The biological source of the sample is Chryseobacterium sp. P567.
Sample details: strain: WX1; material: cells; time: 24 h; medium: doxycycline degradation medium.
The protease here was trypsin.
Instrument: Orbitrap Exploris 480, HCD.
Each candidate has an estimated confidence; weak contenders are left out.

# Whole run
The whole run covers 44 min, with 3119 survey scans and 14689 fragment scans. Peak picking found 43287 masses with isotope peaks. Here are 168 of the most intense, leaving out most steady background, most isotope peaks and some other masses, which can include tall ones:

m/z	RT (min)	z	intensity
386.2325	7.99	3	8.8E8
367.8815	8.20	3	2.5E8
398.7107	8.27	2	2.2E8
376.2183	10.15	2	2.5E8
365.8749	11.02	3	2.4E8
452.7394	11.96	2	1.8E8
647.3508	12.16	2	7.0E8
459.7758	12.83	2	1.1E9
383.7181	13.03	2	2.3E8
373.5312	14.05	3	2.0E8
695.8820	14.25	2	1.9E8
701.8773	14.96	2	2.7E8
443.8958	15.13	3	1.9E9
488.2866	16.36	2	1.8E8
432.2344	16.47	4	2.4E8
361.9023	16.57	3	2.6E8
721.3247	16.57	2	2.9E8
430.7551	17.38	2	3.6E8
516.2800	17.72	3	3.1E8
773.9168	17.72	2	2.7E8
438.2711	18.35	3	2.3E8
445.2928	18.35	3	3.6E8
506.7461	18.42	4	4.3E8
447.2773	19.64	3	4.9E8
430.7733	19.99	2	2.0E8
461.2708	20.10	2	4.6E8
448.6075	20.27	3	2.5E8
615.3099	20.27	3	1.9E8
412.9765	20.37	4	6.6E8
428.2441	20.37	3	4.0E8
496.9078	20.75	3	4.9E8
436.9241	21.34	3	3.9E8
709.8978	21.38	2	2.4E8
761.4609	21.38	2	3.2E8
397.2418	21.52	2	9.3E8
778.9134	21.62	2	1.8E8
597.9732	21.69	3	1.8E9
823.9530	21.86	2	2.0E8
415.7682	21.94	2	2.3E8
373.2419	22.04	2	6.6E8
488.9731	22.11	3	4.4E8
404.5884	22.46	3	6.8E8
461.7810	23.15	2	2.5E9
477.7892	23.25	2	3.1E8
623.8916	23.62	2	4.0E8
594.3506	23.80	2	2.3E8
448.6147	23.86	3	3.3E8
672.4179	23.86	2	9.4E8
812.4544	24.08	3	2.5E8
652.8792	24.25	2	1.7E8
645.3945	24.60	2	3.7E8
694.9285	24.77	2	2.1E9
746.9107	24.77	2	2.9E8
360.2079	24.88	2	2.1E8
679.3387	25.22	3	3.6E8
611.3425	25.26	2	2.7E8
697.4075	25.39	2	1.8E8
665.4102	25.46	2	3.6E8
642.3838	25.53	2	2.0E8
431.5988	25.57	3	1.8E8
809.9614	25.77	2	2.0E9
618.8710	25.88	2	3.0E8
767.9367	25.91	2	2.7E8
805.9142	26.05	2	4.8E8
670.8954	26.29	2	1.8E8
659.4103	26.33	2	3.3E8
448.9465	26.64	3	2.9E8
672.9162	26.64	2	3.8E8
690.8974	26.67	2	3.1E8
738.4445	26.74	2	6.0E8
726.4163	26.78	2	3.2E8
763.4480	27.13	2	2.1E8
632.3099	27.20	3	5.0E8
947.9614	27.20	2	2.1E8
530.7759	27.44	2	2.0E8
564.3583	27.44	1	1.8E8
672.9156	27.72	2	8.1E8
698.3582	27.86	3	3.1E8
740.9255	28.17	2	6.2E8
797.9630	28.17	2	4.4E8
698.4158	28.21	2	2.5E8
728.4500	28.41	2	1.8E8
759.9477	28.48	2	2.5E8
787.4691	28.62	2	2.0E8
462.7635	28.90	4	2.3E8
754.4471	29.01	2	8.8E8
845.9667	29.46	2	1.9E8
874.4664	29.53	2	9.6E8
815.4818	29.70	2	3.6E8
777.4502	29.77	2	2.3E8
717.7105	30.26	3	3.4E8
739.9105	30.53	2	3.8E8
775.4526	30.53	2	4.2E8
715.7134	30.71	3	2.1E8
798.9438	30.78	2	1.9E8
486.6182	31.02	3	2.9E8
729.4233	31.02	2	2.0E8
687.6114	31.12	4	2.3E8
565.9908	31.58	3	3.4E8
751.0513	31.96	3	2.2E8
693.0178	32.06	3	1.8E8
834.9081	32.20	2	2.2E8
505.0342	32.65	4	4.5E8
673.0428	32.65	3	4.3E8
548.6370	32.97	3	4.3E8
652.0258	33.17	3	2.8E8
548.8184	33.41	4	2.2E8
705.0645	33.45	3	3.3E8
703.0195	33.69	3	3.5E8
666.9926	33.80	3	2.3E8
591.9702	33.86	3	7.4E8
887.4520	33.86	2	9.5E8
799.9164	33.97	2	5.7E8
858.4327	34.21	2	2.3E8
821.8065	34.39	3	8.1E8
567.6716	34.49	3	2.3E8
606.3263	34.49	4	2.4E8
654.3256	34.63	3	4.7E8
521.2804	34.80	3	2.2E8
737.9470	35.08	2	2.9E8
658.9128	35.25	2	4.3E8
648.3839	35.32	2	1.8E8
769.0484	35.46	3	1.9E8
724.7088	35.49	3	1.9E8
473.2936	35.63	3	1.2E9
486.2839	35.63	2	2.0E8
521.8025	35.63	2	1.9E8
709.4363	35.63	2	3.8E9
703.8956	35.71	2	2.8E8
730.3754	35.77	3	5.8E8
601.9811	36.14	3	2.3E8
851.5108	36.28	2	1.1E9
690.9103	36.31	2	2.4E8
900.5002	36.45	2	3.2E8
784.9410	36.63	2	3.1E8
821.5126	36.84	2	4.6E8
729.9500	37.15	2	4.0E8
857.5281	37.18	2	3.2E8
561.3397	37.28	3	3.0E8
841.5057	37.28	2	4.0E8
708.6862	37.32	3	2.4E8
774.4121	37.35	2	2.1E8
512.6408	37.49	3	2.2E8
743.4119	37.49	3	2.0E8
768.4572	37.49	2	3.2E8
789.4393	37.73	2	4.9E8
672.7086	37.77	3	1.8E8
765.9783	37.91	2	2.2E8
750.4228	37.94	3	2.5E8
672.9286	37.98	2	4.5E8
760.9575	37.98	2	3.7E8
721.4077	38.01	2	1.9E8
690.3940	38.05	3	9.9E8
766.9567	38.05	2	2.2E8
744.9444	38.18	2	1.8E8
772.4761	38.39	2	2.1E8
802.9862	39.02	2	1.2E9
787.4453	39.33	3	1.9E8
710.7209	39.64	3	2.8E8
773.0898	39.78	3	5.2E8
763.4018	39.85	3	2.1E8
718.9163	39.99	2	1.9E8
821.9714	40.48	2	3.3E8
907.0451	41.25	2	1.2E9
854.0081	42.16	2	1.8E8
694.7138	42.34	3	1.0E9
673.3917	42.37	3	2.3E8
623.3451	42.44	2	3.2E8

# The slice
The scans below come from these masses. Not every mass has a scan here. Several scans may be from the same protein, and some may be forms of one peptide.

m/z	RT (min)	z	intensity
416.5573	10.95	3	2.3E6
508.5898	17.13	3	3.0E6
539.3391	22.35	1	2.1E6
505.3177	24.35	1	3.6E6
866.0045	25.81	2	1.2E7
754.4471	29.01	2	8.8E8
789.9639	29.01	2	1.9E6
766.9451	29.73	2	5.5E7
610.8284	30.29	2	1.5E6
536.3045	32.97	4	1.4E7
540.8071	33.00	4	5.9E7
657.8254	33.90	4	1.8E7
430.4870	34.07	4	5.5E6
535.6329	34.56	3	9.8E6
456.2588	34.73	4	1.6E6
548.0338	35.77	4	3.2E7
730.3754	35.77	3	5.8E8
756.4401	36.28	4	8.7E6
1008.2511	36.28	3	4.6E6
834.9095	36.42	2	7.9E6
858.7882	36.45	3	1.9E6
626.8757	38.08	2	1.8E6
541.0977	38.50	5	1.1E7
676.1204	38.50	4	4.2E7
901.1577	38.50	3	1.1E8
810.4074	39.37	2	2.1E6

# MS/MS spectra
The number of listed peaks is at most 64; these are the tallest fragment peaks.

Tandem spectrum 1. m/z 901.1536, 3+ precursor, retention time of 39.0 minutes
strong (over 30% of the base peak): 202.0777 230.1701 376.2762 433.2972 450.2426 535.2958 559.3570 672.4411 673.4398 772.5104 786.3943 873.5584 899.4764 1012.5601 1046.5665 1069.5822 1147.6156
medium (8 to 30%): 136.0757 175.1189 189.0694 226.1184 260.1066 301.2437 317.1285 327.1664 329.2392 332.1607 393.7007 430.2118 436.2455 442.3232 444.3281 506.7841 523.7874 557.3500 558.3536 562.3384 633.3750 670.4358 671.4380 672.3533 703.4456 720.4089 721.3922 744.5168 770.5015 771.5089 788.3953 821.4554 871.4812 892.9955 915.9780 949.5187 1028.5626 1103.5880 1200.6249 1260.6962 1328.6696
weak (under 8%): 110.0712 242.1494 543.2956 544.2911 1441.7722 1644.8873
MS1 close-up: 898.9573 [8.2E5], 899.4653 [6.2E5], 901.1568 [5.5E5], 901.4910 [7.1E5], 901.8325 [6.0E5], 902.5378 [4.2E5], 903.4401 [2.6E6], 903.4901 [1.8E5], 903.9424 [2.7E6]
Candidates, best first:
* [TMT6plex]-ENAQNIIGMQLITPQTSAEGK[TMT6plex] (confident, 99%)
Source protein: Succinate--CoA ligase [ADP-forming] subunit beta (sucC, A0A411DKH7, Chryseobacterium indologenes)
Ions assigned: {"int GM": 189.0694, "int PQ": 226.1184, "tag ion": 230.1701, "int QL": 242.1494, "int MQ": 260.1066, "int GMQ": 317.1285, "int TPQ": 327.1664, "y1": 376.2762, "int IGMQ": 430.2118, "y2": 433.2972, "y8 2+": 523.7874, "b3": 544.2911, "y3": 562.3384, "y4": 633.3750, "b4": 672.3533, "y5": 720.4089, "b5": 786.3943, "y6": 821.4554, "a6": 871.4812, "y15-H2O 2+": 892.9955, "b6": 899.4764, "y7": 949.5187, "b7": 1012.5601, "y8-H2O": 1028.5626, "y8": 1046.5665, "b8": 1069.5822, "y9": 1147.6156, "b9": 1200.6249, "y10": 1260.6962, "b10": 1328.6696, "b11": 1441.7722}

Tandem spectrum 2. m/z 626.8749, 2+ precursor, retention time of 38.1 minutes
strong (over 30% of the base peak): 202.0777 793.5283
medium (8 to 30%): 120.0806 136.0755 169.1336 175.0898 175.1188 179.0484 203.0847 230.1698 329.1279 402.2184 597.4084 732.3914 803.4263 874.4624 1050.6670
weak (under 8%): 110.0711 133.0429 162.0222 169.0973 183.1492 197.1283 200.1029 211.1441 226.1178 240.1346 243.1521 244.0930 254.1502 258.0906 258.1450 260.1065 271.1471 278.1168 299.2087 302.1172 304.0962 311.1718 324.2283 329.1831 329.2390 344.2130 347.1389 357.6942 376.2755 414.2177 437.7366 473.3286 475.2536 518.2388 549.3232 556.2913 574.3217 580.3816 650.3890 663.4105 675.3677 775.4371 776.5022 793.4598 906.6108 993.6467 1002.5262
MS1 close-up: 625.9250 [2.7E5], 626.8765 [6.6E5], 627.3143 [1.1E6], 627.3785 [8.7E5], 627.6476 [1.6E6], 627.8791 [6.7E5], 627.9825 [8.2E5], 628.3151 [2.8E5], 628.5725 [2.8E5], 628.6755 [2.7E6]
Candidates, best first:
* AMGSLPVPLIVR (confident, 99%)
Source protein: Succinate--CoA ligase [ADP-forming] subunit beta (sucC, A0A411DKH7, Chryseobacterium indologenes)
Ions assigned: {"a2": 175.0898, "y1": 175.1188, "b2": 203.0847, "int GSL-H2O": 240.1346, "int GSL": 258.1450, "b3": 260.1065, "int PLI": 324.2283, "b4-H2O": 329.1279, "b4": 347.1389, "y5-NH3": 580.3816, "y5": 597.4084, "y7-NH3": 776.5022, "y7": 793.5283, "y8": 906.6108, "y9": 993.6467, "y10": 1050.6670}

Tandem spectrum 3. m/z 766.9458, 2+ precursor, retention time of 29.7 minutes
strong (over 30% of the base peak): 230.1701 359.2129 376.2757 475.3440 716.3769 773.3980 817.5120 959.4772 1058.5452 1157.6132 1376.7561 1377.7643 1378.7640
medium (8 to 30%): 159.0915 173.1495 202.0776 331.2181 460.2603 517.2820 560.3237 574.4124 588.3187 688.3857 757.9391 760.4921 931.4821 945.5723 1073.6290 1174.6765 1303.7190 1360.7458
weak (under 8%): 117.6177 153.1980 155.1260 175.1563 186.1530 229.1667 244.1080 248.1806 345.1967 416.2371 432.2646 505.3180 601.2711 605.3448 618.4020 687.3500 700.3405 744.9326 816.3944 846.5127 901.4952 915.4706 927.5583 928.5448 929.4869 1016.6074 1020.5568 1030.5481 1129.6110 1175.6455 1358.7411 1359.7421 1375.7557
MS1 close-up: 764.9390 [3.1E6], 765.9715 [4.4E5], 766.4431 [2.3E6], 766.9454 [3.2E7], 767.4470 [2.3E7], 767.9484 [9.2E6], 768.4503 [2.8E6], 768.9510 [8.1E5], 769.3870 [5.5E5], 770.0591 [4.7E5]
Candidates, best first:
* [TMT6plex]-ETGAQGWVVK[TMT6plex] (confident, 99%)
Source protein: Succinate--CoA ligase [ADP-forming] subunit beta (sucC, A0A411DKH7, Chryseobacterium indologenes)
Ions assigned: {"immonium W": 159.0915, "tag ion": 230.1701, "int GW": 244.1080, "a1": 331.2181, "b1": 359.2129, "y1": 376.2757, "a2": 432.2646, "b2": 460.2603, "y2": 475.3440, "b3": 517.2820, "a4": 560.3237, "y3": 574.4124, "b4": 588.3187, "a5": 688.3857, "b5": 716.3769, "precursor-H2O 2+": 757.9391, "y4": 760.4921, "b6": 773.3980, "y5": 817.5120, "y6-NH3": 928.5448, "a7": 931.4821, "y6": 945.5723, "b7": 959.4772, "y7": 1016.6074, "a8": 1030.5481, "b8": 1058.5452, "y8": 1073.6290, "b9": 1157.6132, "y9": 1174.6765}

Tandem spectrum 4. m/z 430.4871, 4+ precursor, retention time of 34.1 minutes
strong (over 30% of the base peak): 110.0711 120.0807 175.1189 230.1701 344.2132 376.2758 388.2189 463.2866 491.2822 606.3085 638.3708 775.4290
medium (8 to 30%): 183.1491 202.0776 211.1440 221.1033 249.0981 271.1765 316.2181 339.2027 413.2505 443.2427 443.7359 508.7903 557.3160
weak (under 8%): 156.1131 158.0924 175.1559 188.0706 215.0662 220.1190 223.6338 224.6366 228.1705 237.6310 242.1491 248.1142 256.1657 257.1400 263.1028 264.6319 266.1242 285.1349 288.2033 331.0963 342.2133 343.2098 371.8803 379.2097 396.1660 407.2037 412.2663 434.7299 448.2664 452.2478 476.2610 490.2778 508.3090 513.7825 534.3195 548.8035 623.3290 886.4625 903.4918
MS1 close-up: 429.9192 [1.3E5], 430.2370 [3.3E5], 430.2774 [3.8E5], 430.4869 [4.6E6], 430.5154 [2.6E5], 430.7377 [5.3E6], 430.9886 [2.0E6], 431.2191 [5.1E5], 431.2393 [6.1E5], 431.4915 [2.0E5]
Candidates, best first:
* [TMT6plex]-NFDPLQHFDK[TMT6plex] (confident, 98%)
Source protein: 3-oxoacyl-[acyl-carrier-protein] synthase 2 (fabF, A0A1Z3W4X1, Chryseobacterium indologenes)
Ions assigned: {"immonium H": 110.0711, "immonium F": 120.0807, "int PL-CO": 183.1491, "int PL": 211.1440, "tag ion": 230.1701, "int LQ": 242.1491, "int HF-CO": 257.1400, "int FD": 263.1028, "int QH": 266.1242, "int HF": 285.1349, "a1": 316.2181, "int PLQ": 339.2027, "b1": 344.2132, "y7 3+": 371.8803, "y1": 376.2758, "y4-H2O 2+": 379.2097, "y4 2+": 388.2189, "y5-H2O 2+": 443.2427, "y5-NH3 2+": 443.7359, "y5 2+": 452.2478, "a2": 463.2866, "int PLQH": 476.2610, "b2": 491.2822, "y6 2+": 508.7903, "y7-NH3 2+": 548.8035, "y7 2+": 557.3160, "b3": 606.3085, "int PLQHF": 623.3290, "y3": 638.3708, "y4": 775.4290, "y5-NH3": 886.4625, "y5": 903.4918}

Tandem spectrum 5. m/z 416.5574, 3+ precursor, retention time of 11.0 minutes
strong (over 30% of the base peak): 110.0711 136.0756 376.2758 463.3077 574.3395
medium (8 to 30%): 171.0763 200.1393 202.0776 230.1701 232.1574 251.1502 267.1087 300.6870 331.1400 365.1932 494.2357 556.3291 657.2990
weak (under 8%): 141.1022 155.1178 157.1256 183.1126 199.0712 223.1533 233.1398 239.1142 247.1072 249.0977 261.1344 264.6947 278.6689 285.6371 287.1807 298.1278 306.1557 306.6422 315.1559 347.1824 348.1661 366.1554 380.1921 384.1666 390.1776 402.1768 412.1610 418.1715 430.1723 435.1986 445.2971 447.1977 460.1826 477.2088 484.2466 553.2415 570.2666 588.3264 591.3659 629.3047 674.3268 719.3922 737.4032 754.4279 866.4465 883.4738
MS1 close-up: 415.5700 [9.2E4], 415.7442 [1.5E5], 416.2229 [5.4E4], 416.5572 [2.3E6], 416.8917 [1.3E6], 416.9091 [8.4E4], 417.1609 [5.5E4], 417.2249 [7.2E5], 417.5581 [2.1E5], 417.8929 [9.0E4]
Candidates, best first:
* NLHEYQSK[TMT6plex] (confident, 99%)
Source protein: Succinate--CoA ligase [ADP-forming] subunit beta (sucC, A0A411DKH7, Chryseobacterium indologenes)
Ions assigned: {"immonium H": 110.0711, "immonium Y": 136.0756, "a2": 200.1393, "y2-H2O 2+": 223.1533, "tag ion": 230.1701, "y2 2+": 232.1574, "int HE-CO": 239.1142, "int HE-H2O": 249.0977, "int LH": 251.1502, "int HE": 267.1087, "y3-H2O 2+": 287.1807, "b3-H2O": 347.1824, "b3-NH3": 348.1661, "b3": 365.1932, "y1": 376.2758, "int LHE": 380.1921, "int HEY-H2O": 412.1610, "int HEY": 430.1723, "y2-H2O": 445.2971, "y2": 463.3077, "b4-NH3": 477.2088, "b4": 494.2357, "y3-NH3": 574.3395, "y3": 591.3659, "a5": 629.3047, "b5": 657.2990, "y4-NH3": 737.4032, "y4": 754.4279, "y5-NH3": 866.4465, "y5": 883.4738}

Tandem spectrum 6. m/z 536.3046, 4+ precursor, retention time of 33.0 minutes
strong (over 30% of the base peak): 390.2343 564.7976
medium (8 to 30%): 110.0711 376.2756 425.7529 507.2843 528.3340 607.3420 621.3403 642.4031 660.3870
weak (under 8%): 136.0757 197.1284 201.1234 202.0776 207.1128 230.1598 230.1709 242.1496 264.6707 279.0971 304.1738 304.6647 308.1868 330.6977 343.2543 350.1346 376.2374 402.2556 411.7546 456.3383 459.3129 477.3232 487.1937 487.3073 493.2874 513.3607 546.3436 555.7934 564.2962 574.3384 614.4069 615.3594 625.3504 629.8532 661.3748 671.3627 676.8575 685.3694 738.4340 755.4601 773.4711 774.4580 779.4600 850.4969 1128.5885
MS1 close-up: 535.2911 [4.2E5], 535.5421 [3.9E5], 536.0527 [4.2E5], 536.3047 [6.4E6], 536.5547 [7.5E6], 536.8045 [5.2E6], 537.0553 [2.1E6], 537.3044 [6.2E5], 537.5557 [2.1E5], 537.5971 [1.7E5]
Candidates, best first:
* [TMT6plex]-LLGEHAYDIQINST[Dehydrated]K[TMT6plex] (likely, 65%)
* [TMT6plex]-LLGEHAYDIQINS[Dehydrated]TK[TMT6plex] (unlikely, 25%)
Source protein: 3-oxoacyl-[acyl-carrier-protein] synthase 2 (fabF, A0A1Z3W4X1, Chryseobacterium indologenes)
Ions assigned (best match): {"immonium H": 110.0711, "immonium Y": 136.0757, "y2 2+": 230.1598, "tag ion": 230.1709, "int IQ": 242.1496, "y3-H2O 2+": 264.6707, "int YD": 279.0971, "y4 2+": 330.6977, "b1": 343.2543, "int AYD": 350.1346, "y1": 376.2756, "b5 2+": 390.2343, "b6 2+": 425.7529, "b2": 456.3383, "y2": 459.3129, "int HAYD": 487.1937, "b7 2+": 507.2843, "b3": 513.3607, "y3-H2O": 528.3340, "y3": 546.3436, "b8-H2O 2+": 555.7934, "b8 2+": 564.7976, "a4": 614.4069, "b9 2+": 621.3403, "b4": 642.4031, "y4": 660.3870, "b10-NH3 2+": 676.8575, "b10 2+": 685.3694, "y5-H2O": 755.4601, "y5": 773.4711, "b5": 779.4600, "b6": 850.4969, "b8": 1128.5885}

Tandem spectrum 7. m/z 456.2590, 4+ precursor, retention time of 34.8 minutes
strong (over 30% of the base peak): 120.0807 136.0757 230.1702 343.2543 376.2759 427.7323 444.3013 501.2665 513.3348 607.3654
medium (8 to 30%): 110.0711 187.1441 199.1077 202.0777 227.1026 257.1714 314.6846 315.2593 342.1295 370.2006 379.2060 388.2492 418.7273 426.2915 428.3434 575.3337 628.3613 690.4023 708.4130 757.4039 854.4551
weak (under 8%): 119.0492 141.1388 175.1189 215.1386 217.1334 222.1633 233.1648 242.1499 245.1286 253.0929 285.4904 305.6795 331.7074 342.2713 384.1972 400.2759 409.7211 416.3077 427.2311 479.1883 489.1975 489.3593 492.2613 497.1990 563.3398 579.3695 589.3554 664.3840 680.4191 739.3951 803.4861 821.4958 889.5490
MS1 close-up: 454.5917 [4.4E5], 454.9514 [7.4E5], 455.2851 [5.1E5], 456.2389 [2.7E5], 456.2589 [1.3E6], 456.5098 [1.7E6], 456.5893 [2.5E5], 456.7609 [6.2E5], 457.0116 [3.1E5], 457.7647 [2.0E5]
Candidates, best first:
* [TMT6plex]-LTYTIFPEDHK[TMT6plex] (confident, 99%)
Source protein: N-acetyltransferase (EG352_17495, A0A1Z3W893, Chryseobacterium indologenes)
Ions assigned: {"immonium H": 110.0711, "immonium F": 120.0807, "immonium Y": 136.0757, "int TI-CO": 187.1441, "int PE-CO": 199.1077, "int TI": 215.1386, "int FP-CO": 217.1334, "int PE": 227.1026, "tag ion": 230.1702, "int FP": 245.1286, "int DH": 253.0929, "y2 2+": 257.1714, "y5 3+": 285.4904, "y3-H2O 2+": 305.6795, "y3 2+": 314.6846, "a1": 315.2593, "int PED": 342.1295, "b1": 343.2543, "y4-H2O 2+": 370.2006, "y1": 376.2759, "y4 2+": 379.2060, "a2": 416.3077, "y5-H2O 2+": 418.7273, "b2-H2O": 426.2915, "y5 2+": 427.7323, "b2": 444.3013, "int PEDH": 479.1883, "int FPED": 489.1975, "y6-H2O 2+": 492.2613, "y6 2+": 501.2665, "y2": 513.3348, "a3": 579.3695, "b3-H2O": 589.3554, "b3": 607.3654, "y3": 628.3613, "a4": 680.4191, "b4-H2O": 690.4023, "b4": 708.4130, "y4-H2O": 739.3951, "y4": 757.4039, "b5-H2O": 803.4861, "b5": 821.4958, "y5": 854.4551}

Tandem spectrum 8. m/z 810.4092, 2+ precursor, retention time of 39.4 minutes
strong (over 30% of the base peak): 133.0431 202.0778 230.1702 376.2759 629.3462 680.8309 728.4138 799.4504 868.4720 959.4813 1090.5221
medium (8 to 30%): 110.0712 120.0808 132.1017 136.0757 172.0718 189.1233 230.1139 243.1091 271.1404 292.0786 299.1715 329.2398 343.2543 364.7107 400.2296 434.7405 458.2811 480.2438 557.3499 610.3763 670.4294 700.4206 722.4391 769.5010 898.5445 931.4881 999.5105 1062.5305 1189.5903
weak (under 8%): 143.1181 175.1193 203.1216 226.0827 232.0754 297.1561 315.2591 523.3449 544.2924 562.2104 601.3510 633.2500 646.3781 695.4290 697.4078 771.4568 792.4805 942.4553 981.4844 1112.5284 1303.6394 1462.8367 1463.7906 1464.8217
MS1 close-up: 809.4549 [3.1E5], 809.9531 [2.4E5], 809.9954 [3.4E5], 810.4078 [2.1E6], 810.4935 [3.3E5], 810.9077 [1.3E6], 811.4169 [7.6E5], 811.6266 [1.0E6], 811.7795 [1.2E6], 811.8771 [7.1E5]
Candidates, best first:
* [TMT6plex]-LDGNVAC[Carbamidomethyl]MVNGAGL (confident, 99%)
Source protein: Succinate--CoA ligase [ADP-forming] subunit beta (sucC, A0A411DKH7, Chryseobacterium indologenes)
Ions assigned: {"y1": 132.1017, "immonium C(cam)": 133.0431, "y2": 189.1233, "tag ion": 230.1702, "int NGA": 243.1091, "int GNV": 271.1404, "y4-H2O": 299.1715, "a1": 315.2591, "b1": 343.2543, "b2": 458.2811, "a4": 601.3510, "b4": 629.3462, "a5": 700.4206, "b5": 728.4138, "a6": 771.4568, "b6": 799.4504, "a7": 931.4881, "b7-NH3": 942.4553, "b7": 959.4813, "a8": 1062.5305, "b8": 1090.5221, "b9": 1189.5903, "b10": 1303.6394}

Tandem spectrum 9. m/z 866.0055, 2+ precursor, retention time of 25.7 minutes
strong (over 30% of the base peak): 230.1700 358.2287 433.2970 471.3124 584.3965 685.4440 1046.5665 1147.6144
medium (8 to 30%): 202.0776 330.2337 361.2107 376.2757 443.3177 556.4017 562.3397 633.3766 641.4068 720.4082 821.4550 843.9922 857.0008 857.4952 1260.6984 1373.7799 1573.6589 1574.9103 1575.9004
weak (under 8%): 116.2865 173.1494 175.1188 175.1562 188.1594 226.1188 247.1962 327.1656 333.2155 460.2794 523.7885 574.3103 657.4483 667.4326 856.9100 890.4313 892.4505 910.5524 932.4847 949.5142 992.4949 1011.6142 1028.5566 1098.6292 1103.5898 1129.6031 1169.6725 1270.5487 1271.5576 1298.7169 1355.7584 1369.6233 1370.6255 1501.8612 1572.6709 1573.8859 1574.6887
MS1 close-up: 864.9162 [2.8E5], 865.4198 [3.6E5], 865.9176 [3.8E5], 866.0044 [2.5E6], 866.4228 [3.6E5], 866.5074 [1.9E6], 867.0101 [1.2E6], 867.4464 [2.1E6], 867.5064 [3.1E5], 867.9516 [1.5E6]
Compared with scan 1, the neutral mass is about 970.44 Da lighter. Recurring here: that scan's y4, y5, y6, y7, y8, y8 2+, y9 and y10. Shifted by that mass: that scan's b10 to 358.2287 (b1 here).
Candidates, best first:
* [TMT6plex]-QLITPQTSAEGK[TMT6plex] (confident, 99%)
Source protein: Succinate--CoA ligase [ADP-forming] subunit beta (sucC, A0A411DKH7, Chryseobacterium indologenes)
Ions assigned: {"int PQ": 226.1188, "tag ion": 230.1700, "int TPQ": 327.1656, "a1": 330.2337, "b1": 358.2287, "y1": 376.2757, "y2": 433.2970, "a2": 443.3177, "b2": 471.3124, "y8 2+": 523.7885, "a3": 556.4017, "y3": 562.3397, "y9 2+": 574.3103, "b3": 584.3965, "y4": 633.3766, "a4": 657.4483, "b4-H2O": 667.4326, "b4": 685.4440, "y5": 720.4082, "y6": 821.4550, "precursor-H2O 2+": 857.0008, "precursor-NH3 2+": 857.4952, "b6": 910.5524, "y7-NH3": 932.4847, "y7": 949.5142, "y8-H2O": 1028.5566, "y8": 1046.5665, "b8": 1098.6292, "y9-H2O": 1129.6031, "y9": 1147.6144, "b9": 1169.6725, "y10": 1260.6984, "b10": 1298.7169, "y11": 1373.7799}

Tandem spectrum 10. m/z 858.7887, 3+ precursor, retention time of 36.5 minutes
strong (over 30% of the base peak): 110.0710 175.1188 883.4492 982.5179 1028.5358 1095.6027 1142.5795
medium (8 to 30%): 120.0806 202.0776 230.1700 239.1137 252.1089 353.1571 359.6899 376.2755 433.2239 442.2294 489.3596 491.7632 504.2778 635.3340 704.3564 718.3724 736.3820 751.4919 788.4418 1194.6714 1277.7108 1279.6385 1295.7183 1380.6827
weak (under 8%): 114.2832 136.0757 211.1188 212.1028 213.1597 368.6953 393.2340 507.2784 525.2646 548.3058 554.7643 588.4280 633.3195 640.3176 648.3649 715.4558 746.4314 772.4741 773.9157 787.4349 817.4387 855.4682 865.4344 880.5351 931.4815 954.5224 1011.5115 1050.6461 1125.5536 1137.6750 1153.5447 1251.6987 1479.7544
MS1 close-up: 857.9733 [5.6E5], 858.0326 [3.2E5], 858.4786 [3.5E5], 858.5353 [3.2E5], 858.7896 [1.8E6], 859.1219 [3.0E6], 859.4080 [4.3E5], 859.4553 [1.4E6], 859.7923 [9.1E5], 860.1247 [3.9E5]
Candidates, best first:
* [TMT6plex]-YNQTFVIVTHNPNLAEITDR (confident, 99%)
Source protein: ABC transporter ATP-binding protein (EG352_01975, A0AAD0YSW1, Chryseobacterium indologenes)
Ions assigned: {"immonium H": 110.0710, "immonium F": 120.0806, "immonium Y": 136.0757, "y1": 175.1188, "int TH-CO": 211.1188, "int NP": 212.1028, "int VI": 213.1597, "tag ion": 230.1700, "int TH": 239.1137, "int HN": 252.1089, "int THN": 353.1571, "b1": 393.2340, "y4": 504.2778, "b2": 507.2784, "int PNLAE": 525.2646, "y5": 633.3195, "b3": 635.3340, "y11 2+": 640.3176, "y6": 704.3564, "b4-H2O": 718.3724, "b4": 736.3820, "b11 2+": 773.9157, "y7": 817.4387, "b5-H2O": 865.4344, "b5": 883.4492, "y8": 931.4815, "a6": 954.5224, "b6": 982.5179, "y9-NH3": 1011.5115, "y9": 1028.5358, "b7": 1095.6027, "y10-NH3": 1125.5536, "y10": 1142.5795, "b8": 1194.6714, "b9-H2O": 1277.7108, "y11": 1279.6385, "b9": 1295.7183, "y12": 1380.6827, "y13": 1479.7544}

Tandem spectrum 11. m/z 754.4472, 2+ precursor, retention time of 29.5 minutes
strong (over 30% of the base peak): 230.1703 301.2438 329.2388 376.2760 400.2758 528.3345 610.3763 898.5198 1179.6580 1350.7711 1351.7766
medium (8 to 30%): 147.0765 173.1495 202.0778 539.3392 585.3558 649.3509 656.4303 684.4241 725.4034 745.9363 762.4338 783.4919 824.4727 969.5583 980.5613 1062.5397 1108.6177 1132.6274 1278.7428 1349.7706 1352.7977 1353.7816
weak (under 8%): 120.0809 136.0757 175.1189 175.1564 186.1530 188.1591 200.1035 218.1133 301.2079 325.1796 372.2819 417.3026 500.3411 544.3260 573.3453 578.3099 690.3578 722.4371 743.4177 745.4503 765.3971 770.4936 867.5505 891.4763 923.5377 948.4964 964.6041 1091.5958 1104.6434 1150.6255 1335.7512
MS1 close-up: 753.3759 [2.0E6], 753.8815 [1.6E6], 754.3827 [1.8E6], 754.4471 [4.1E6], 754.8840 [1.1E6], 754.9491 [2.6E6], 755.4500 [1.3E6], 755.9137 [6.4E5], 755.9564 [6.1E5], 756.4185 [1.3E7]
Candidates, best first:
* [TMT6plex]-VAQGVVDAYK[TMT6plex] (confident, 99%)
Source protein: Succinate--CoA ligase [ADP-forming] subunit beta (sucC, A0A411DKH7, Chryseobacterium indologenes)
Ions assigned: {"immonium Y": 136.0757, "int AQ": 200.1035, "tag ion": 230.1703, "a1": 301.2438, "b1": 329.2388, "a2": 372.2819, "y1": 376.2760, "b2": 400.2758, "a3": 500.3411, "b3": 528.3345, "y2": 539.3392, "b4": 585.3558, "y3": 610.3763, "a5": 656.4303, "b5": 684.4241, "y4": 725.4034, "precursor-NH3 2+": 745.9363, "b6": 783.4919, "y5": 824.4727, "b7": 898.5198, "y6": 923.5377, "b8": 969.5583, "y7": 980.5613, "y8-NH3": 1091.5958, "y8": 1108.6177, "b9": 1132.6274, "y9": 1179.6580}

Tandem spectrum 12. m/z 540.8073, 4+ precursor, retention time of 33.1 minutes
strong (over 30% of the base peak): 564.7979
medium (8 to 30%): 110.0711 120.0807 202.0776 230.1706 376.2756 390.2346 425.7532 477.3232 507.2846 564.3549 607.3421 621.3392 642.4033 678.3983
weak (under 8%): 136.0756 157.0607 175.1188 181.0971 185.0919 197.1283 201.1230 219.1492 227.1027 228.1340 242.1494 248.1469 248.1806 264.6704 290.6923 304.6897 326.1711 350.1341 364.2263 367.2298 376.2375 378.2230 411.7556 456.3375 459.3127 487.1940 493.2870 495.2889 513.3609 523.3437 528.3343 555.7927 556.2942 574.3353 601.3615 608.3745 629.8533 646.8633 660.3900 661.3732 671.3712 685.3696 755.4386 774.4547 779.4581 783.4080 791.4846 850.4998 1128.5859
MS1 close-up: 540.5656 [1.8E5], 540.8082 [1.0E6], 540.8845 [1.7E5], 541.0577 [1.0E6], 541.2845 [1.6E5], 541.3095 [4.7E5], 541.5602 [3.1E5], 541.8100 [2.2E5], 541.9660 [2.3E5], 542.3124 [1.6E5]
Candidates, best first:
* [TMT6plex]-LLGEHAYDIQINSTK[TMT6plex] (confident, 99%)
Source protein: 3-oxoacyl-[acyl-carrier-protein] synthase 2 (fabF, A0A1Z3W4X1, Chryseobacterium indologenes)
Ions assigned: {"immonium H": 110.0711, "immonium Y": 136.0756, "int IN": 228.1340, "tag ion": 230.1706, "int IQ": 242.1494, "int AYD": 350.1341, "y1": 376.2756, "b5 2+": 390.2346, "b6 2+": 425.7532, "b2": 456.3375, "y2-H2O": 459.3127, "y2": 477.3232, "int HAYD": 487.1940, "b7 2+": 507.2846, "b3": 513.3609, "b8-H2O 2+": 555.7927, "b8-H2O 2+ isotope": 556.2942, "y3": 564.3549, "b8 2+": 564.7979, "y8 2+": 574.3353, "b9 2+": 621.3392, "b4": 642.4033, "y4-H2O": 660.3900, "y4-NH3": 661.3732, "y4": 678.3983, "b10 2+": 685.3696, "y5-NH3": 774.4547, "b5": 779.4581, "y5": 791.4846, "b6": 850.4998, "b8": 1128.5859}

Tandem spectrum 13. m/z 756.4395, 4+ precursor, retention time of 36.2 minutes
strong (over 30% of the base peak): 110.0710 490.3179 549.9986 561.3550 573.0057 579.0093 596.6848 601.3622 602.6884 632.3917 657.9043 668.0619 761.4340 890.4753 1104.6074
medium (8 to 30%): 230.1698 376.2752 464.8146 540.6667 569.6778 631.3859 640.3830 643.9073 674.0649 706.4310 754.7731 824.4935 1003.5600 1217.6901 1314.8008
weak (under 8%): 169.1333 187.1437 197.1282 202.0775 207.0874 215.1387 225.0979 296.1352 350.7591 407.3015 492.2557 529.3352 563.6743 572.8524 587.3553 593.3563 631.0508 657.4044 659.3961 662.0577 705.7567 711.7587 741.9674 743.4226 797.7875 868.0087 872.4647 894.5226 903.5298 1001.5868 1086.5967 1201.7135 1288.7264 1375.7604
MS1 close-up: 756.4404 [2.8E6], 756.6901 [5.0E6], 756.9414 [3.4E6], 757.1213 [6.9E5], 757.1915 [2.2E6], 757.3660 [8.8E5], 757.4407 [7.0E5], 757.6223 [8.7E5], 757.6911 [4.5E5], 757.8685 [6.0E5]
Candidates, best first:
* [TMT6plex]-K[TMT6plex]LIDESGLPVHSAITLEEAANK[TMT6plex] (confident, 99%)
Source protein: Succinate--CoA ligase [ADP-forming] subunit beta (sucC, A0A411DKH7, Chryseobacterium indologenes)
Ions assigned: {"immonium H": 110.0710, "int PV-CO": 169.1333, "int IT-CO": 187.1437, "int PV": 197.1282, "int HS-H2O": 207.0874, "int IT": 215.1387, "int HS": 225.0979, "tag ion": 230.1698, "int HSA": 296.1352, "b2 2+": 350.7591, "y1": 376.2752, "b3 2+": 407.3015, "b4 2+": 464.8146, "y2": 490.3179, "int PVHSA": 492.2557, "b5 2+": 529.3352, "b11 3+": 549.9986, "y3": 561.3550, "b6 2+": 572.8524, "b12 3+": 579.0093, "b7 2+": 601.3622, "b13 3+": 602.6884, "y4": 632.3917, "b14 3+": 640.3830, "b8 2+": 657.9043, "b15 3+": 674.0649, "b9 2+": 706.4310, "b16 3+": 711.7587, "y5-H2O": 743.4226, "b17 3+": 754.7731, "y5": 761.4340, "b18 3+": 797.7875, "b11 2+": 824.4935, "b12 2+": 868.0087, "y6-H2O": 872.4647, "y6": 890.4753, "b13-H2O 2+": 894.5226, "b13 2+": 903.5298, "b15-H2O 2+": 1001.5868, "y7": 1003.5600, "y8-H2O": 1086.5967, "y8": 1104.6074, "b7": 1201.7135, "y9": 1217.6901, "y10": 1288.7264, "b8": 1314.8008, "y11": 1375.7604}

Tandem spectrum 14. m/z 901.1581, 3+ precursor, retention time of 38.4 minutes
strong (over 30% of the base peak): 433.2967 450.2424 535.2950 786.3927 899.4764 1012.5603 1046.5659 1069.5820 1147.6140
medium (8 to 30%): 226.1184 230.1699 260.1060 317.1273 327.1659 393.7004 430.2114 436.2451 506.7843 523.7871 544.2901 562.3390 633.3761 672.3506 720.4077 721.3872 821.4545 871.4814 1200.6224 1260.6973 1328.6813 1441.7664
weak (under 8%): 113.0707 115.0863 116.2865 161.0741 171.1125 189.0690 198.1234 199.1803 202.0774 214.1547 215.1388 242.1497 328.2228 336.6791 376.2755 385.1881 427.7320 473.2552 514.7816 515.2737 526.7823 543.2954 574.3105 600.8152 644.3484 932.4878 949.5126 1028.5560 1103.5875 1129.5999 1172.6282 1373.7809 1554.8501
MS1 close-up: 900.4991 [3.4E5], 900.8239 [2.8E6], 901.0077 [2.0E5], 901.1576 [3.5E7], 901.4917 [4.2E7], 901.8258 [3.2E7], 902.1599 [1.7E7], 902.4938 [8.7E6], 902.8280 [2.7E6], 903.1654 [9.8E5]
Same precursor as scan 1. Recurring here: that scan's y4, y5, y6, y7, y8, y8 2+, y9 and y10.
Candidates, best first:
* [TMT6plex]-ENAQNIIGMQLITPQTSAEGK[TMT6plex] (confident, 99%)
Source protein: Succinate--CoA ligase [ADP-forming] subunit beta (sucC, A0A411DKH7, Chryseobacterium indologenes)
Ions assigned: {"int GM-CO": 161.0741, "int IG": 171.1125, "int GM": 189.0690, "int PQ-CO": 198.1234, "int QL-CO": 214.1547, "int IT": 215.1388, "int PQ": 226.1184, "tag ion": 230.1699, "int QL": 242.1497, "int MQ": 260.1060, "int GMQ": 317.1273, "int TPQ": 327.1659, "int LIT": 328.2228, "y1": 376.2755, "int IGMQ": 430.2114, "y2": 433.2967, "b2": 473.2552, "y8-H2O 2+": 514.7816, "y8-NH3 2+": 515.2737, "y8 2+": 523.7871, "b3": 544.2901, "y3": 562.3390, "y9 2+": 574.3105, "y4": 633.3761, "b4": 672.3506, "y5": 720.4077, "b5": 786.3927, "y6": 821.4545, "a6": 871.4814, "b6": 899.4764, "y7-NH3": 932.4878, "y7": 949.5126, "b7": 1012.5603, "y8-H2O": 1028.5560, "y8": 1046.5659, "b8": 1069.5820, "y9-H2O": 1129.5999, "y9": 1147.6140, "a9": 1172.6282, "b9": 1200.6224, "y10": 1260.6973, "b10": 1328.6813, "y11": 1373.7809, "b11": 1441.7664, "b12": 1554.8501}

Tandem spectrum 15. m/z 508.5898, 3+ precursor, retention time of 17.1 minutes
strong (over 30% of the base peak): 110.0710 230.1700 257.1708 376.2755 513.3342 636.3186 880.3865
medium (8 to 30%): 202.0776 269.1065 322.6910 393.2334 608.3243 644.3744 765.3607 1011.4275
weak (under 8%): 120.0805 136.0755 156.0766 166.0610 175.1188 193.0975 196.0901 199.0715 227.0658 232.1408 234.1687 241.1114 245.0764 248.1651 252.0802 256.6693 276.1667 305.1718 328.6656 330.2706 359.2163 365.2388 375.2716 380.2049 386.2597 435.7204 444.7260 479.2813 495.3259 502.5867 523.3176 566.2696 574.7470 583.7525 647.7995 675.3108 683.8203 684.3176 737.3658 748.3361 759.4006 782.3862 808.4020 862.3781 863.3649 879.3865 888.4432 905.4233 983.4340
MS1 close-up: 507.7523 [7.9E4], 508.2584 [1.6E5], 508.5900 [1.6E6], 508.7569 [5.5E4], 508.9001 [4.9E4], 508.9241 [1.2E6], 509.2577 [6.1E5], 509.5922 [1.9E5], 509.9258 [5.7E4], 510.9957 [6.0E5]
Candidates, best first:
* [TMT6plex]-YNEEDMHK[TMT6plex] (confident, 99%)
Source protein: beta-lactamase (bla-A, A0A411DMH2, Chryseobacterium indologenes)
Ions assigned: {"immonium H": 110.0710, "immonium Y": 136.0755, "int ED-H2O": 227.0658, "tag ion": 230.1700, "int MH-CO": 241.1114, "int ED": 245.0764, "y2 2+": 257.1708, "int MH": 269.1065, "y3 2+": 322.6910, "a1": 365.2388, "y1": 376.2755, "y4 2+": 380.2049, "b1": 393.2334, "y5-H2O 2+": 435.7204, "y5 2+": 444.7260, "a2": 479.2813, "y2-H2O": 495.3259, "precursor-H2O 3+": 502.5867, "y2": 513.3342, "y7 2+": 566.2696, "b7 2+": 574.7470, "a3": 608.3243, "b3": 636.3186, "y3": 644.3744, "a4": 737.3658, "b4-NH3": 748.3361, "y4": 759.4006, "b4": 765.3607, "b5-H2O": 862.3781, "b5-NH3": 863.3649, "b5": 880.3865, "y5": 888.4432, "a6": 983.4340, "b6": 1011.4275}

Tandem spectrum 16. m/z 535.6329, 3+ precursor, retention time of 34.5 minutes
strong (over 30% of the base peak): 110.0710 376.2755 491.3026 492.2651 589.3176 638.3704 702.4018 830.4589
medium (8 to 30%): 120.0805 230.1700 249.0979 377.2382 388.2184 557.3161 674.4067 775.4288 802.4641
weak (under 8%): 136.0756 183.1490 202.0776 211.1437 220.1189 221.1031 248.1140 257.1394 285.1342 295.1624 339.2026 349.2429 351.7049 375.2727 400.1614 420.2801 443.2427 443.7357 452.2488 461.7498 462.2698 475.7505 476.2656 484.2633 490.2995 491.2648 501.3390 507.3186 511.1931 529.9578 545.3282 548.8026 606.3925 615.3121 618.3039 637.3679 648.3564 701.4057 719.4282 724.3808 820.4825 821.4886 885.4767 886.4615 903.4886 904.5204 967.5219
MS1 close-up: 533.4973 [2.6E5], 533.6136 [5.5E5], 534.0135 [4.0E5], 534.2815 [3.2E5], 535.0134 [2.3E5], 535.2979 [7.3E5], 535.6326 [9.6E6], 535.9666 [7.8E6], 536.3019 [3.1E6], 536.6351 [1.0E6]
Relative to scan 4, this peptide measures about 114.04 Da lighter. Shared peaks include scan 4's y1, y3, y4, y4 2+, y5, y5 2+ and y7 2+. Shifted by that mass: scan 4's b2 to 377.2382 (b1 here), b3 to 492.2651 (b2 here).
Candidates, best first:
* [TMT6plex]-FDPLQHFDK[TMT6plex] (confident, 99%)
Source protein: 3-oxoacyl-[acyl-carrier-protein] synthase 2 (fabF, A0A1Z3W4X1, Chryseobacterium indologenes)
Ions assigned: {"immonium H": 110.0710, "immonium F": 120.0805, "int PL-CO": 183.1490, "int PL": 211.1437, "tag ion": 230.1700, "int HF-CO": 257.1394, "int HF": 285.1342, "int PLQ": 339.2026, "a1": 349.2429, "y1": 376.2755, "b1": 377.2382, "y4 2+": 388.2184, "int HFD": 400.1614, "y5-H2O 2+": 443.2427, "y5-NH3 2+": 443.7357, "y5 2+": 452.2488, "b6-NH3 2+": 475.7505, "b6 2+": 484.2633, "y2": 491.3026, "b2": 492.2651, "precursor-NH3 3+": 529.9578, "y7 2+": 557.3161, "b3": 589.3176, "b8 2+": 615.3121, "y3": 638.3704, "a4": 674.4067, "b4": 702.4018, "y4": 775.4288, "a5": 802.4641, "b5": 830.4589, "y5-H2O": 885.4767, "y5-NH3": 886.4615, "y5": 903.4886, "b6": 967.5219}

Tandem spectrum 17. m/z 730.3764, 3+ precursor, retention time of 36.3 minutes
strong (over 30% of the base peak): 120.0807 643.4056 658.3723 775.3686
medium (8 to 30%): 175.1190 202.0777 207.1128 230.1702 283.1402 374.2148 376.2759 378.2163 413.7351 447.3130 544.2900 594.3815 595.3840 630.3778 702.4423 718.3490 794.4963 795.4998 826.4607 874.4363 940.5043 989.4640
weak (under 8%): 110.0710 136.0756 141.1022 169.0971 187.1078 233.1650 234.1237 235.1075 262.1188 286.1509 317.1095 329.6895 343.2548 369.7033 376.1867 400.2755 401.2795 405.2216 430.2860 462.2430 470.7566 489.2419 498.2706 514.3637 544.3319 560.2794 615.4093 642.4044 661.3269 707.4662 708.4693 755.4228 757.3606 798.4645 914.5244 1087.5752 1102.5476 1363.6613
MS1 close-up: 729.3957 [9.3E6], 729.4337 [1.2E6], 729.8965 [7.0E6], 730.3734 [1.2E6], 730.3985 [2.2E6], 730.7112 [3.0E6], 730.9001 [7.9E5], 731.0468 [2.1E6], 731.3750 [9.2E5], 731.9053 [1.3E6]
Candidates, best first:
* [TMT6plex]-LSGGNPANFLDVGGTADAQR (confident, 99%)
Source protein: Succinate--CoA ligase [ADP-forming] subunit beta (sucC, A0A411DKH7, Chryseobacterium indologenes)
Ions assigned: {"immonium F": 120.0807, "int PA-CO": 141.1022, "int PA": 169.0971, "y1": 175.1190, "tag ion": 230.1702, "int NF-CO": 234.1237, "int NF": 262.1188, "int NPA": 283.1402, "y2-NH3": 286.1509, "b1": 343.2548, "y3": 374.2148, "int FLD": 376.1867, "b2": 430.2860, "y4": 489.2419, "b4": 544.3319, "y5": 560.2794, "a5": 630.3778, "b5": 658.3723, "y6": 661.3269, "y7": 718.3490, "b6": 755.4228, "y8-H2O": 757.3606, "y8": 775.3686, "a7": 798.4645, "b7": 826.4607, "y9": 874.4363, "b8": 940.5043, "y10": 989.4640, "b9": 1087.5752, "y11": 1102.5476, "y13": 1363.6613}

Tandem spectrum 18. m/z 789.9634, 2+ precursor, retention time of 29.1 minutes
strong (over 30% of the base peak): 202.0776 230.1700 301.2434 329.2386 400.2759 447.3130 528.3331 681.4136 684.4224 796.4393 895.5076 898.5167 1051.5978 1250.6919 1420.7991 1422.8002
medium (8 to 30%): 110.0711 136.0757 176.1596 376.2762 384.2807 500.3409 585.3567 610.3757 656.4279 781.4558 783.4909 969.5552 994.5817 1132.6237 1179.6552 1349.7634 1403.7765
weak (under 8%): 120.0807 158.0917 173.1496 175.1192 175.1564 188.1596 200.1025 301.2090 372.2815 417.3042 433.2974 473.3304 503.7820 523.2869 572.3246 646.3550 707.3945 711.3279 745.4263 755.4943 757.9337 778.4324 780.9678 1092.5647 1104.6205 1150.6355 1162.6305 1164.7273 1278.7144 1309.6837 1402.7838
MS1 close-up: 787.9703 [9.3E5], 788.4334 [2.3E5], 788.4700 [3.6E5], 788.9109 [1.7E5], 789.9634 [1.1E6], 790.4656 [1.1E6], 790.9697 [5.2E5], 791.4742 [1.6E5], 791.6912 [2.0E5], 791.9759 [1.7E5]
Compared with scan 11, the neutral mass is about 71.03 Da heavier. Recurring here: that scan's b2, b3, b4, b5, b6, b7, b8 and b9. Moved by the same mass: scan 11's y1 to 447.3130 (y2 here), y2 to 610.3757 (y3 here), y3 to 681.4136 (y4 here), y4 to 796.4393 (y5 here), y5 to 895.5076 (y6 here).
Candidates, best first:
* [TMT6plex]-VAQGVVDAYK[TMT6plex]A (confident, 99%)
Source protein: Succinate--CoA ligase [ADP-forming] subunit beta (sucC, A0A411DKH7, Chryseobacterium indologenes)
Ions assigned: {"immonium Y": 136.0757, "int AQ": 200.1025, "tag ion": 230.1700, "a1": 301.2434, "b1": 329.2386, "a2": 372.2815, "b2": 400.2759, "y2": 447.3130, "a3": 500.3409, "b3": 528.3331, "b4": 585.3567, "y3": 610.3757, "a5": 656.4279, "y4": 681.4136, "b5": 684.4224, "int DAYK[TMT6plex]": 707.3945, "a6": 755.4943, "y5-H2O": 778.4324, "precursor-H2O 2+": 780.9678, "precursor-NH3 2+": 781.4558, "b6": 783.4909, "y5": 796.4393, "y6": 895.5076, "b7": 898.5167, "b8": 969.5552, "y7": 994.5817, "y8": 1051.5978, "a9": 1104.6205, "b9": 1132.6237, "y9-NH3": 1162.6305, "y9": 1179.6552, "y10": 1250.6919}

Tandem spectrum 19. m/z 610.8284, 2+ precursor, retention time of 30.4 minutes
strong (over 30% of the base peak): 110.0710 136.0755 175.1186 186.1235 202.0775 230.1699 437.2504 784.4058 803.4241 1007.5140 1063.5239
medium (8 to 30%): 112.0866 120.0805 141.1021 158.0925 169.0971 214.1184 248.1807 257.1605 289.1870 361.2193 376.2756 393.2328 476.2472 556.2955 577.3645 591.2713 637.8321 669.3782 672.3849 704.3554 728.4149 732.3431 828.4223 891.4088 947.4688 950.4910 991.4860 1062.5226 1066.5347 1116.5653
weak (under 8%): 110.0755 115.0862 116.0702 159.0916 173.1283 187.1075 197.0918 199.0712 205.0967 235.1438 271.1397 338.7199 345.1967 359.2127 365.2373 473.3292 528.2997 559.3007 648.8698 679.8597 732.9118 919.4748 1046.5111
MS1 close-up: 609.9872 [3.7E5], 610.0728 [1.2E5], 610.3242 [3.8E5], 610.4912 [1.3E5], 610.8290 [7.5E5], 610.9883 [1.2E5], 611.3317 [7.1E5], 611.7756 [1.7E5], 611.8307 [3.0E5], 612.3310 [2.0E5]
Candidates, best first:
* [TMT6plex]-YYIDYVR (probable, 95%)
Source protein: Glycoside hydrolase family 16 protein (EG352_01750, A0AAD1DTA7, Chryseobacterium indologenes)
Ions assigned: {"immonium R-NH3": 112.0866, "immonium Y": 136.0755, "y1-NH3": 158.0925, "y1": 175.1186, "tag ion": 230.1699, "y2-NH3": 257.1605, "a1": 365.2373, "b1": 393.2328, "y3": 437.2504, "a2": 528.2997, "b2": 556.2955, "b3": 669.3782, "b4": 784.4058, "y6": 828.4223, "a5": 919.4748, "b5": 947.4688}

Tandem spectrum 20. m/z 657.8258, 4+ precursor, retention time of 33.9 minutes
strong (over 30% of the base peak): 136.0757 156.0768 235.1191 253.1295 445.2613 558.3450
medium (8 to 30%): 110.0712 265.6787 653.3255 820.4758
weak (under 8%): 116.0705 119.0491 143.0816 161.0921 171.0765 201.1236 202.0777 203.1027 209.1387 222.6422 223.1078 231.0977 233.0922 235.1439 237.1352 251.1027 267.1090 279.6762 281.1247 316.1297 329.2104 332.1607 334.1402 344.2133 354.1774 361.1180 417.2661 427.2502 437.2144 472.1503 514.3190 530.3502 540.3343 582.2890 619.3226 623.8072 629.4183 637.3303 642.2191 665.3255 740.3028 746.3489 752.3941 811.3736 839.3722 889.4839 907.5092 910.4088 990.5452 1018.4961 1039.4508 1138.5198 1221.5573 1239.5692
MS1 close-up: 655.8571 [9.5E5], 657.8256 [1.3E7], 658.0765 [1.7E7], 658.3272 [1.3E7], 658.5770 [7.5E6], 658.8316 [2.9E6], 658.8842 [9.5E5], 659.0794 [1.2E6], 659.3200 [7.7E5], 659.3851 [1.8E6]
Candidates, best first:
* [TMT6plex]-NTIVYSTEGGMDIEHVAEVTPH (confident, 99%)
Source protein: Succinate--CoA ligase [ADP-forming] subunit beta (sucC, A0A411DKH7, Chryseobacterium indologenes)
Ions assigned: {"immonium H": 110.0712, "immonium Y": 136.0757, "y1": 156.0768, "int VT": 201.1236, "int TE-CO": 203.1027, "int HV-CO": 209.1387, "int YS-CO": 223.1078, "int TE": 231.0977, "int YS-H2O": 233.0922, "y2-H2O": 235.1191, "int HV": 237.1352, "int YS": 251.1027, "y2": 253.1295, "int EH": 267.1090, "b1": 344.2133, "y3": 354.1774, "int GGMD": 361.1180, "a2": 417.2661, "b2-H2O": 427.2502, "int EHVA": 437.2144, "b2": 445.2613, "a3": 530.3502, "b3-H2O": 540.3343, "b3": 558.3450, "y5": 582.2890, "y11 2+": 623.8072, "y6": 653.3255, "y14 2+": 746.3489, "y7": 752.3941, "b5": 820.4758, "b6": 907.5092, "b7-H2O": 990.5452, "y9": 1018.4961}

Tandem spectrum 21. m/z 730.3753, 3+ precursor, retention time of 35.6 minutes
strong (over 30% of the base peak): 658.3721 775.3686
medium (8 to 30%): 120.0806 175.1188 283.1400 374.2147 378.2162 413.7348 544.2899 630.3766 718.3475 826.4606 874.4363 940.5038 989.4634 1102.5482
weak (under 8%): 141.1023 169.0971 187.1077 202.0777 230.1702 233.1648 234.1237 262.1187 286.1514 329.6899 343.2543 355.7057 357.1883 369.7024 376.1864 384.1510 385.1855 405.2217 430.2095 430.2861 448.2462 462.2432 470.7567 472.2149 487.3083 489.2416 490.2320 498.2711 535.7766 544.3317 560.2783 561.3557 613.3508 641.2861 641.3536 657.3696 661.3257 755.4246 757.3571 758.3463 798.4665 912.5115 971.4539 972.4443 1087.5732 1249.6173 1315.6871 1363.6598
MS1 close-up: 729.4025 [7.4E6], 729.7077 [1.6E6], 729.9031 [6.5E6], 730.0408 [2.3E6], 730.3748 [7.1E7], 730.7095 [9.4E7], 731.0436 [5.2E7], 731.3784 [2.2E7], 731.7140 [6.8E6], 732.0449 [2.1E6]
Same precursor as scan 17. The peaks in common include scan 17's y5, y6, y7, y8, y9, y10, y11 and y13.
Candidates, best first:
* [TMT6plex]-LSGGNPANFLDVGGTADAQR (confident, 99%)
Source protein: Succinate--CoA ligase [ADP-forming] subunit beta (sucC, A0A411DKH7, Chryseobacterium indologenes)
Ions assigned: {"immonium F": 120.0806, "int PA-CO": 141.1023, "int PA": 169.0971, "y1": 175.1188, "tag ion": 230.1702, "int NF-CO": 234.1237, "int NF": 262.1187, "int NPA": 283.1400, "y2-NH3": 286.1514, "b1": 343.2543, "y3-NH3": 357.1883, "y3": 374.2147, "int FLD": 376.1864, "int PANF": 430.2095, "b2": 430.2861, "y4-NH3": 472.2149, "b3": 487.3083, "y4": 489.2416, "int NFLD": 490.2320, "b4": 544.3317, "y5": 560.2783, "a5": 630.3766, "b5": 658.3721, "y6": 661.3257, "y7": 718.3475, "b6": 755.4246, "y8-H2O": 757.3571, "y8-NH3": 758.3463, "y8": 775.3686, "a7": 798.4665, "b7": 826.4606, "y9": 874.4363, "a8": 912.5115, "b8": 940.5038, "y10-H2O": 971.4539, "y10-NH3": 972.4443, "y10": 989.4634, "b9": 1087.5732, "y11": 1102.5482, "y12": 1249.6173, "b11": 1315.6871, "y13": 1363.6598}

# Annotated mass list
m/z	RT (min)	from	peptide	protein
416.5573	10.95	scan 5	NLHEYQSK[TMT6plex]	sucC
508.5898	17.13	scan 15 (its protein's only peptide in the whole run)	[TMT6plex]-YNEEDMHK[TMT6plex]	bla-A (rests on one peptide)
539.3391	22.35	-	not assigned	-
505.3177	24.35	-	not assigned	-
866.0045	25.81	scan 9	[TMT6plex]-QLITPQTSAEGK[TMT6plex]	sucC
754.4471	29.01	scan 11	[TMT6plex]-VAQGVVDAYK[TMT6plex]	sucC
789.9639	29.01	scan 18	[TMT6plex]-VAQGVVDAYK[TMT6plex]A	sucC
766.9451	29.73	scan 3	[TMT6plex]-ETGAQGWVVK[TMT6plex]	sucC
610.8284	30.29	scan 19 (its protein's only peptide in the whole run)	[TMT6plex]-YYIDYVR	Glycoside hydrolase family 16 protein (A0AAD1DTA7) (rests on one peptide)
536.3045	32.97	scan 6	[TMT6plex]-LLGEHAYDIQINST[Dehydrated]K[TMT6plex] (site uncertain)	fabF
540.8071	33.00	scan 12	[TMT6plex]-LLGEHAYDIQINSTK[TMT6plex]	fabF
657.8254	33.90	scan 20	[TMT6plex]-NTIVYSTEGGMDIEHVAEVTPH	sucC
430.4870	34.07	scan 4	[TMT6plex]-NFDPLQHFDK[TMT6plex]	fabF
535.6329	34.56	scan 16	[TMT6plex]-FDPLQHFDK[TMT6plex]	fabF
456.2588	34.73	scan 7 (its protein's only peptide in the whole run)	[TMT6plex]-LTYTIFPEDHK[TMT6plex]	N-acetyltransferase (A0A1Z3W893) (rests on one peptide)
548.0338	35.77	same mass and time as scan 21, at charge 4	[TMT6plex]-LSGGNPANFLDVGGTADAQR	sucC
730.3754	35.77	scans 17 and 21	[TMT6plex]-LSGGNPANFLDVGGTADAQR	sucC
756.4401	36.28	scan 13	[TMT6plex]-K[TMT6plex]LIDESGLPVHSAITLEEAANK[TMT6plex]	sucC
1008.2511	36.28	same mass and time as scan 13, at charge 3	[TMT6plex]-K[TMT6plex]LIDESGLPVHSAITLEEAANK[TMT6plex]	sucC
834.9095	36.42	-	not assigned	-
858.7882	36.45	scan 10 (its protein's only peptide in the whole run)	[TMT6plex]-YNQTFVIVTHNPNLAEITDR	ABC transporter ATP-binding protein (A0AAD0YSW1) (rests on one peptide)
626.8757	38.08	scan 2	AMGSLPVPLIVR	sucC
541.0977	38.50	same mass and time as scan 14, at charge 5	[TMT6plex]-ENAQNIIGMQLITPQTSAEGK[TMT6plex]	sucC
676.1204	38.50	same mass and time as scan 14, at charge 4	[TMT6plex]-ENAQNIIGMQLITPQTSAEGK[TMT6plex]	sucC
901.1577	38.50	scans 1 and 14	[TMT6plex]-ENAQNIIGMQLITPQTSAEGK[TMT6plex]	sucC
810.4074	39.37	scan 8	[TMT6plex]-LDGNVAC[Carbamidomethyl]MVNGAGL	sucC

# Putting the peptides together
- Scans 1, 2, 3, 5, 8, 9, 11, 13, 14, 17, 18, 20 and 21: 11 peptides of Succinate--CoA ligase [ADP-forming] subunit beta (sucC, A0A411DKH7, Chryseobacterium indologenes). These scans cover residues 2-9, 41-50, 75-95, 130-151, 264-277, 287-306, 337-358 and 369-390 of its 396 residues.
- Scans 4, 6, 12 and 16: 3 peptides of 3-oxoacyl-[acyl-carrier-protein] synthase 2 (fabF, A0A1Z3W4X1, Chryseobacterium indologenes). These scans cover residues 56-65 and 322-336 of its 414 residues.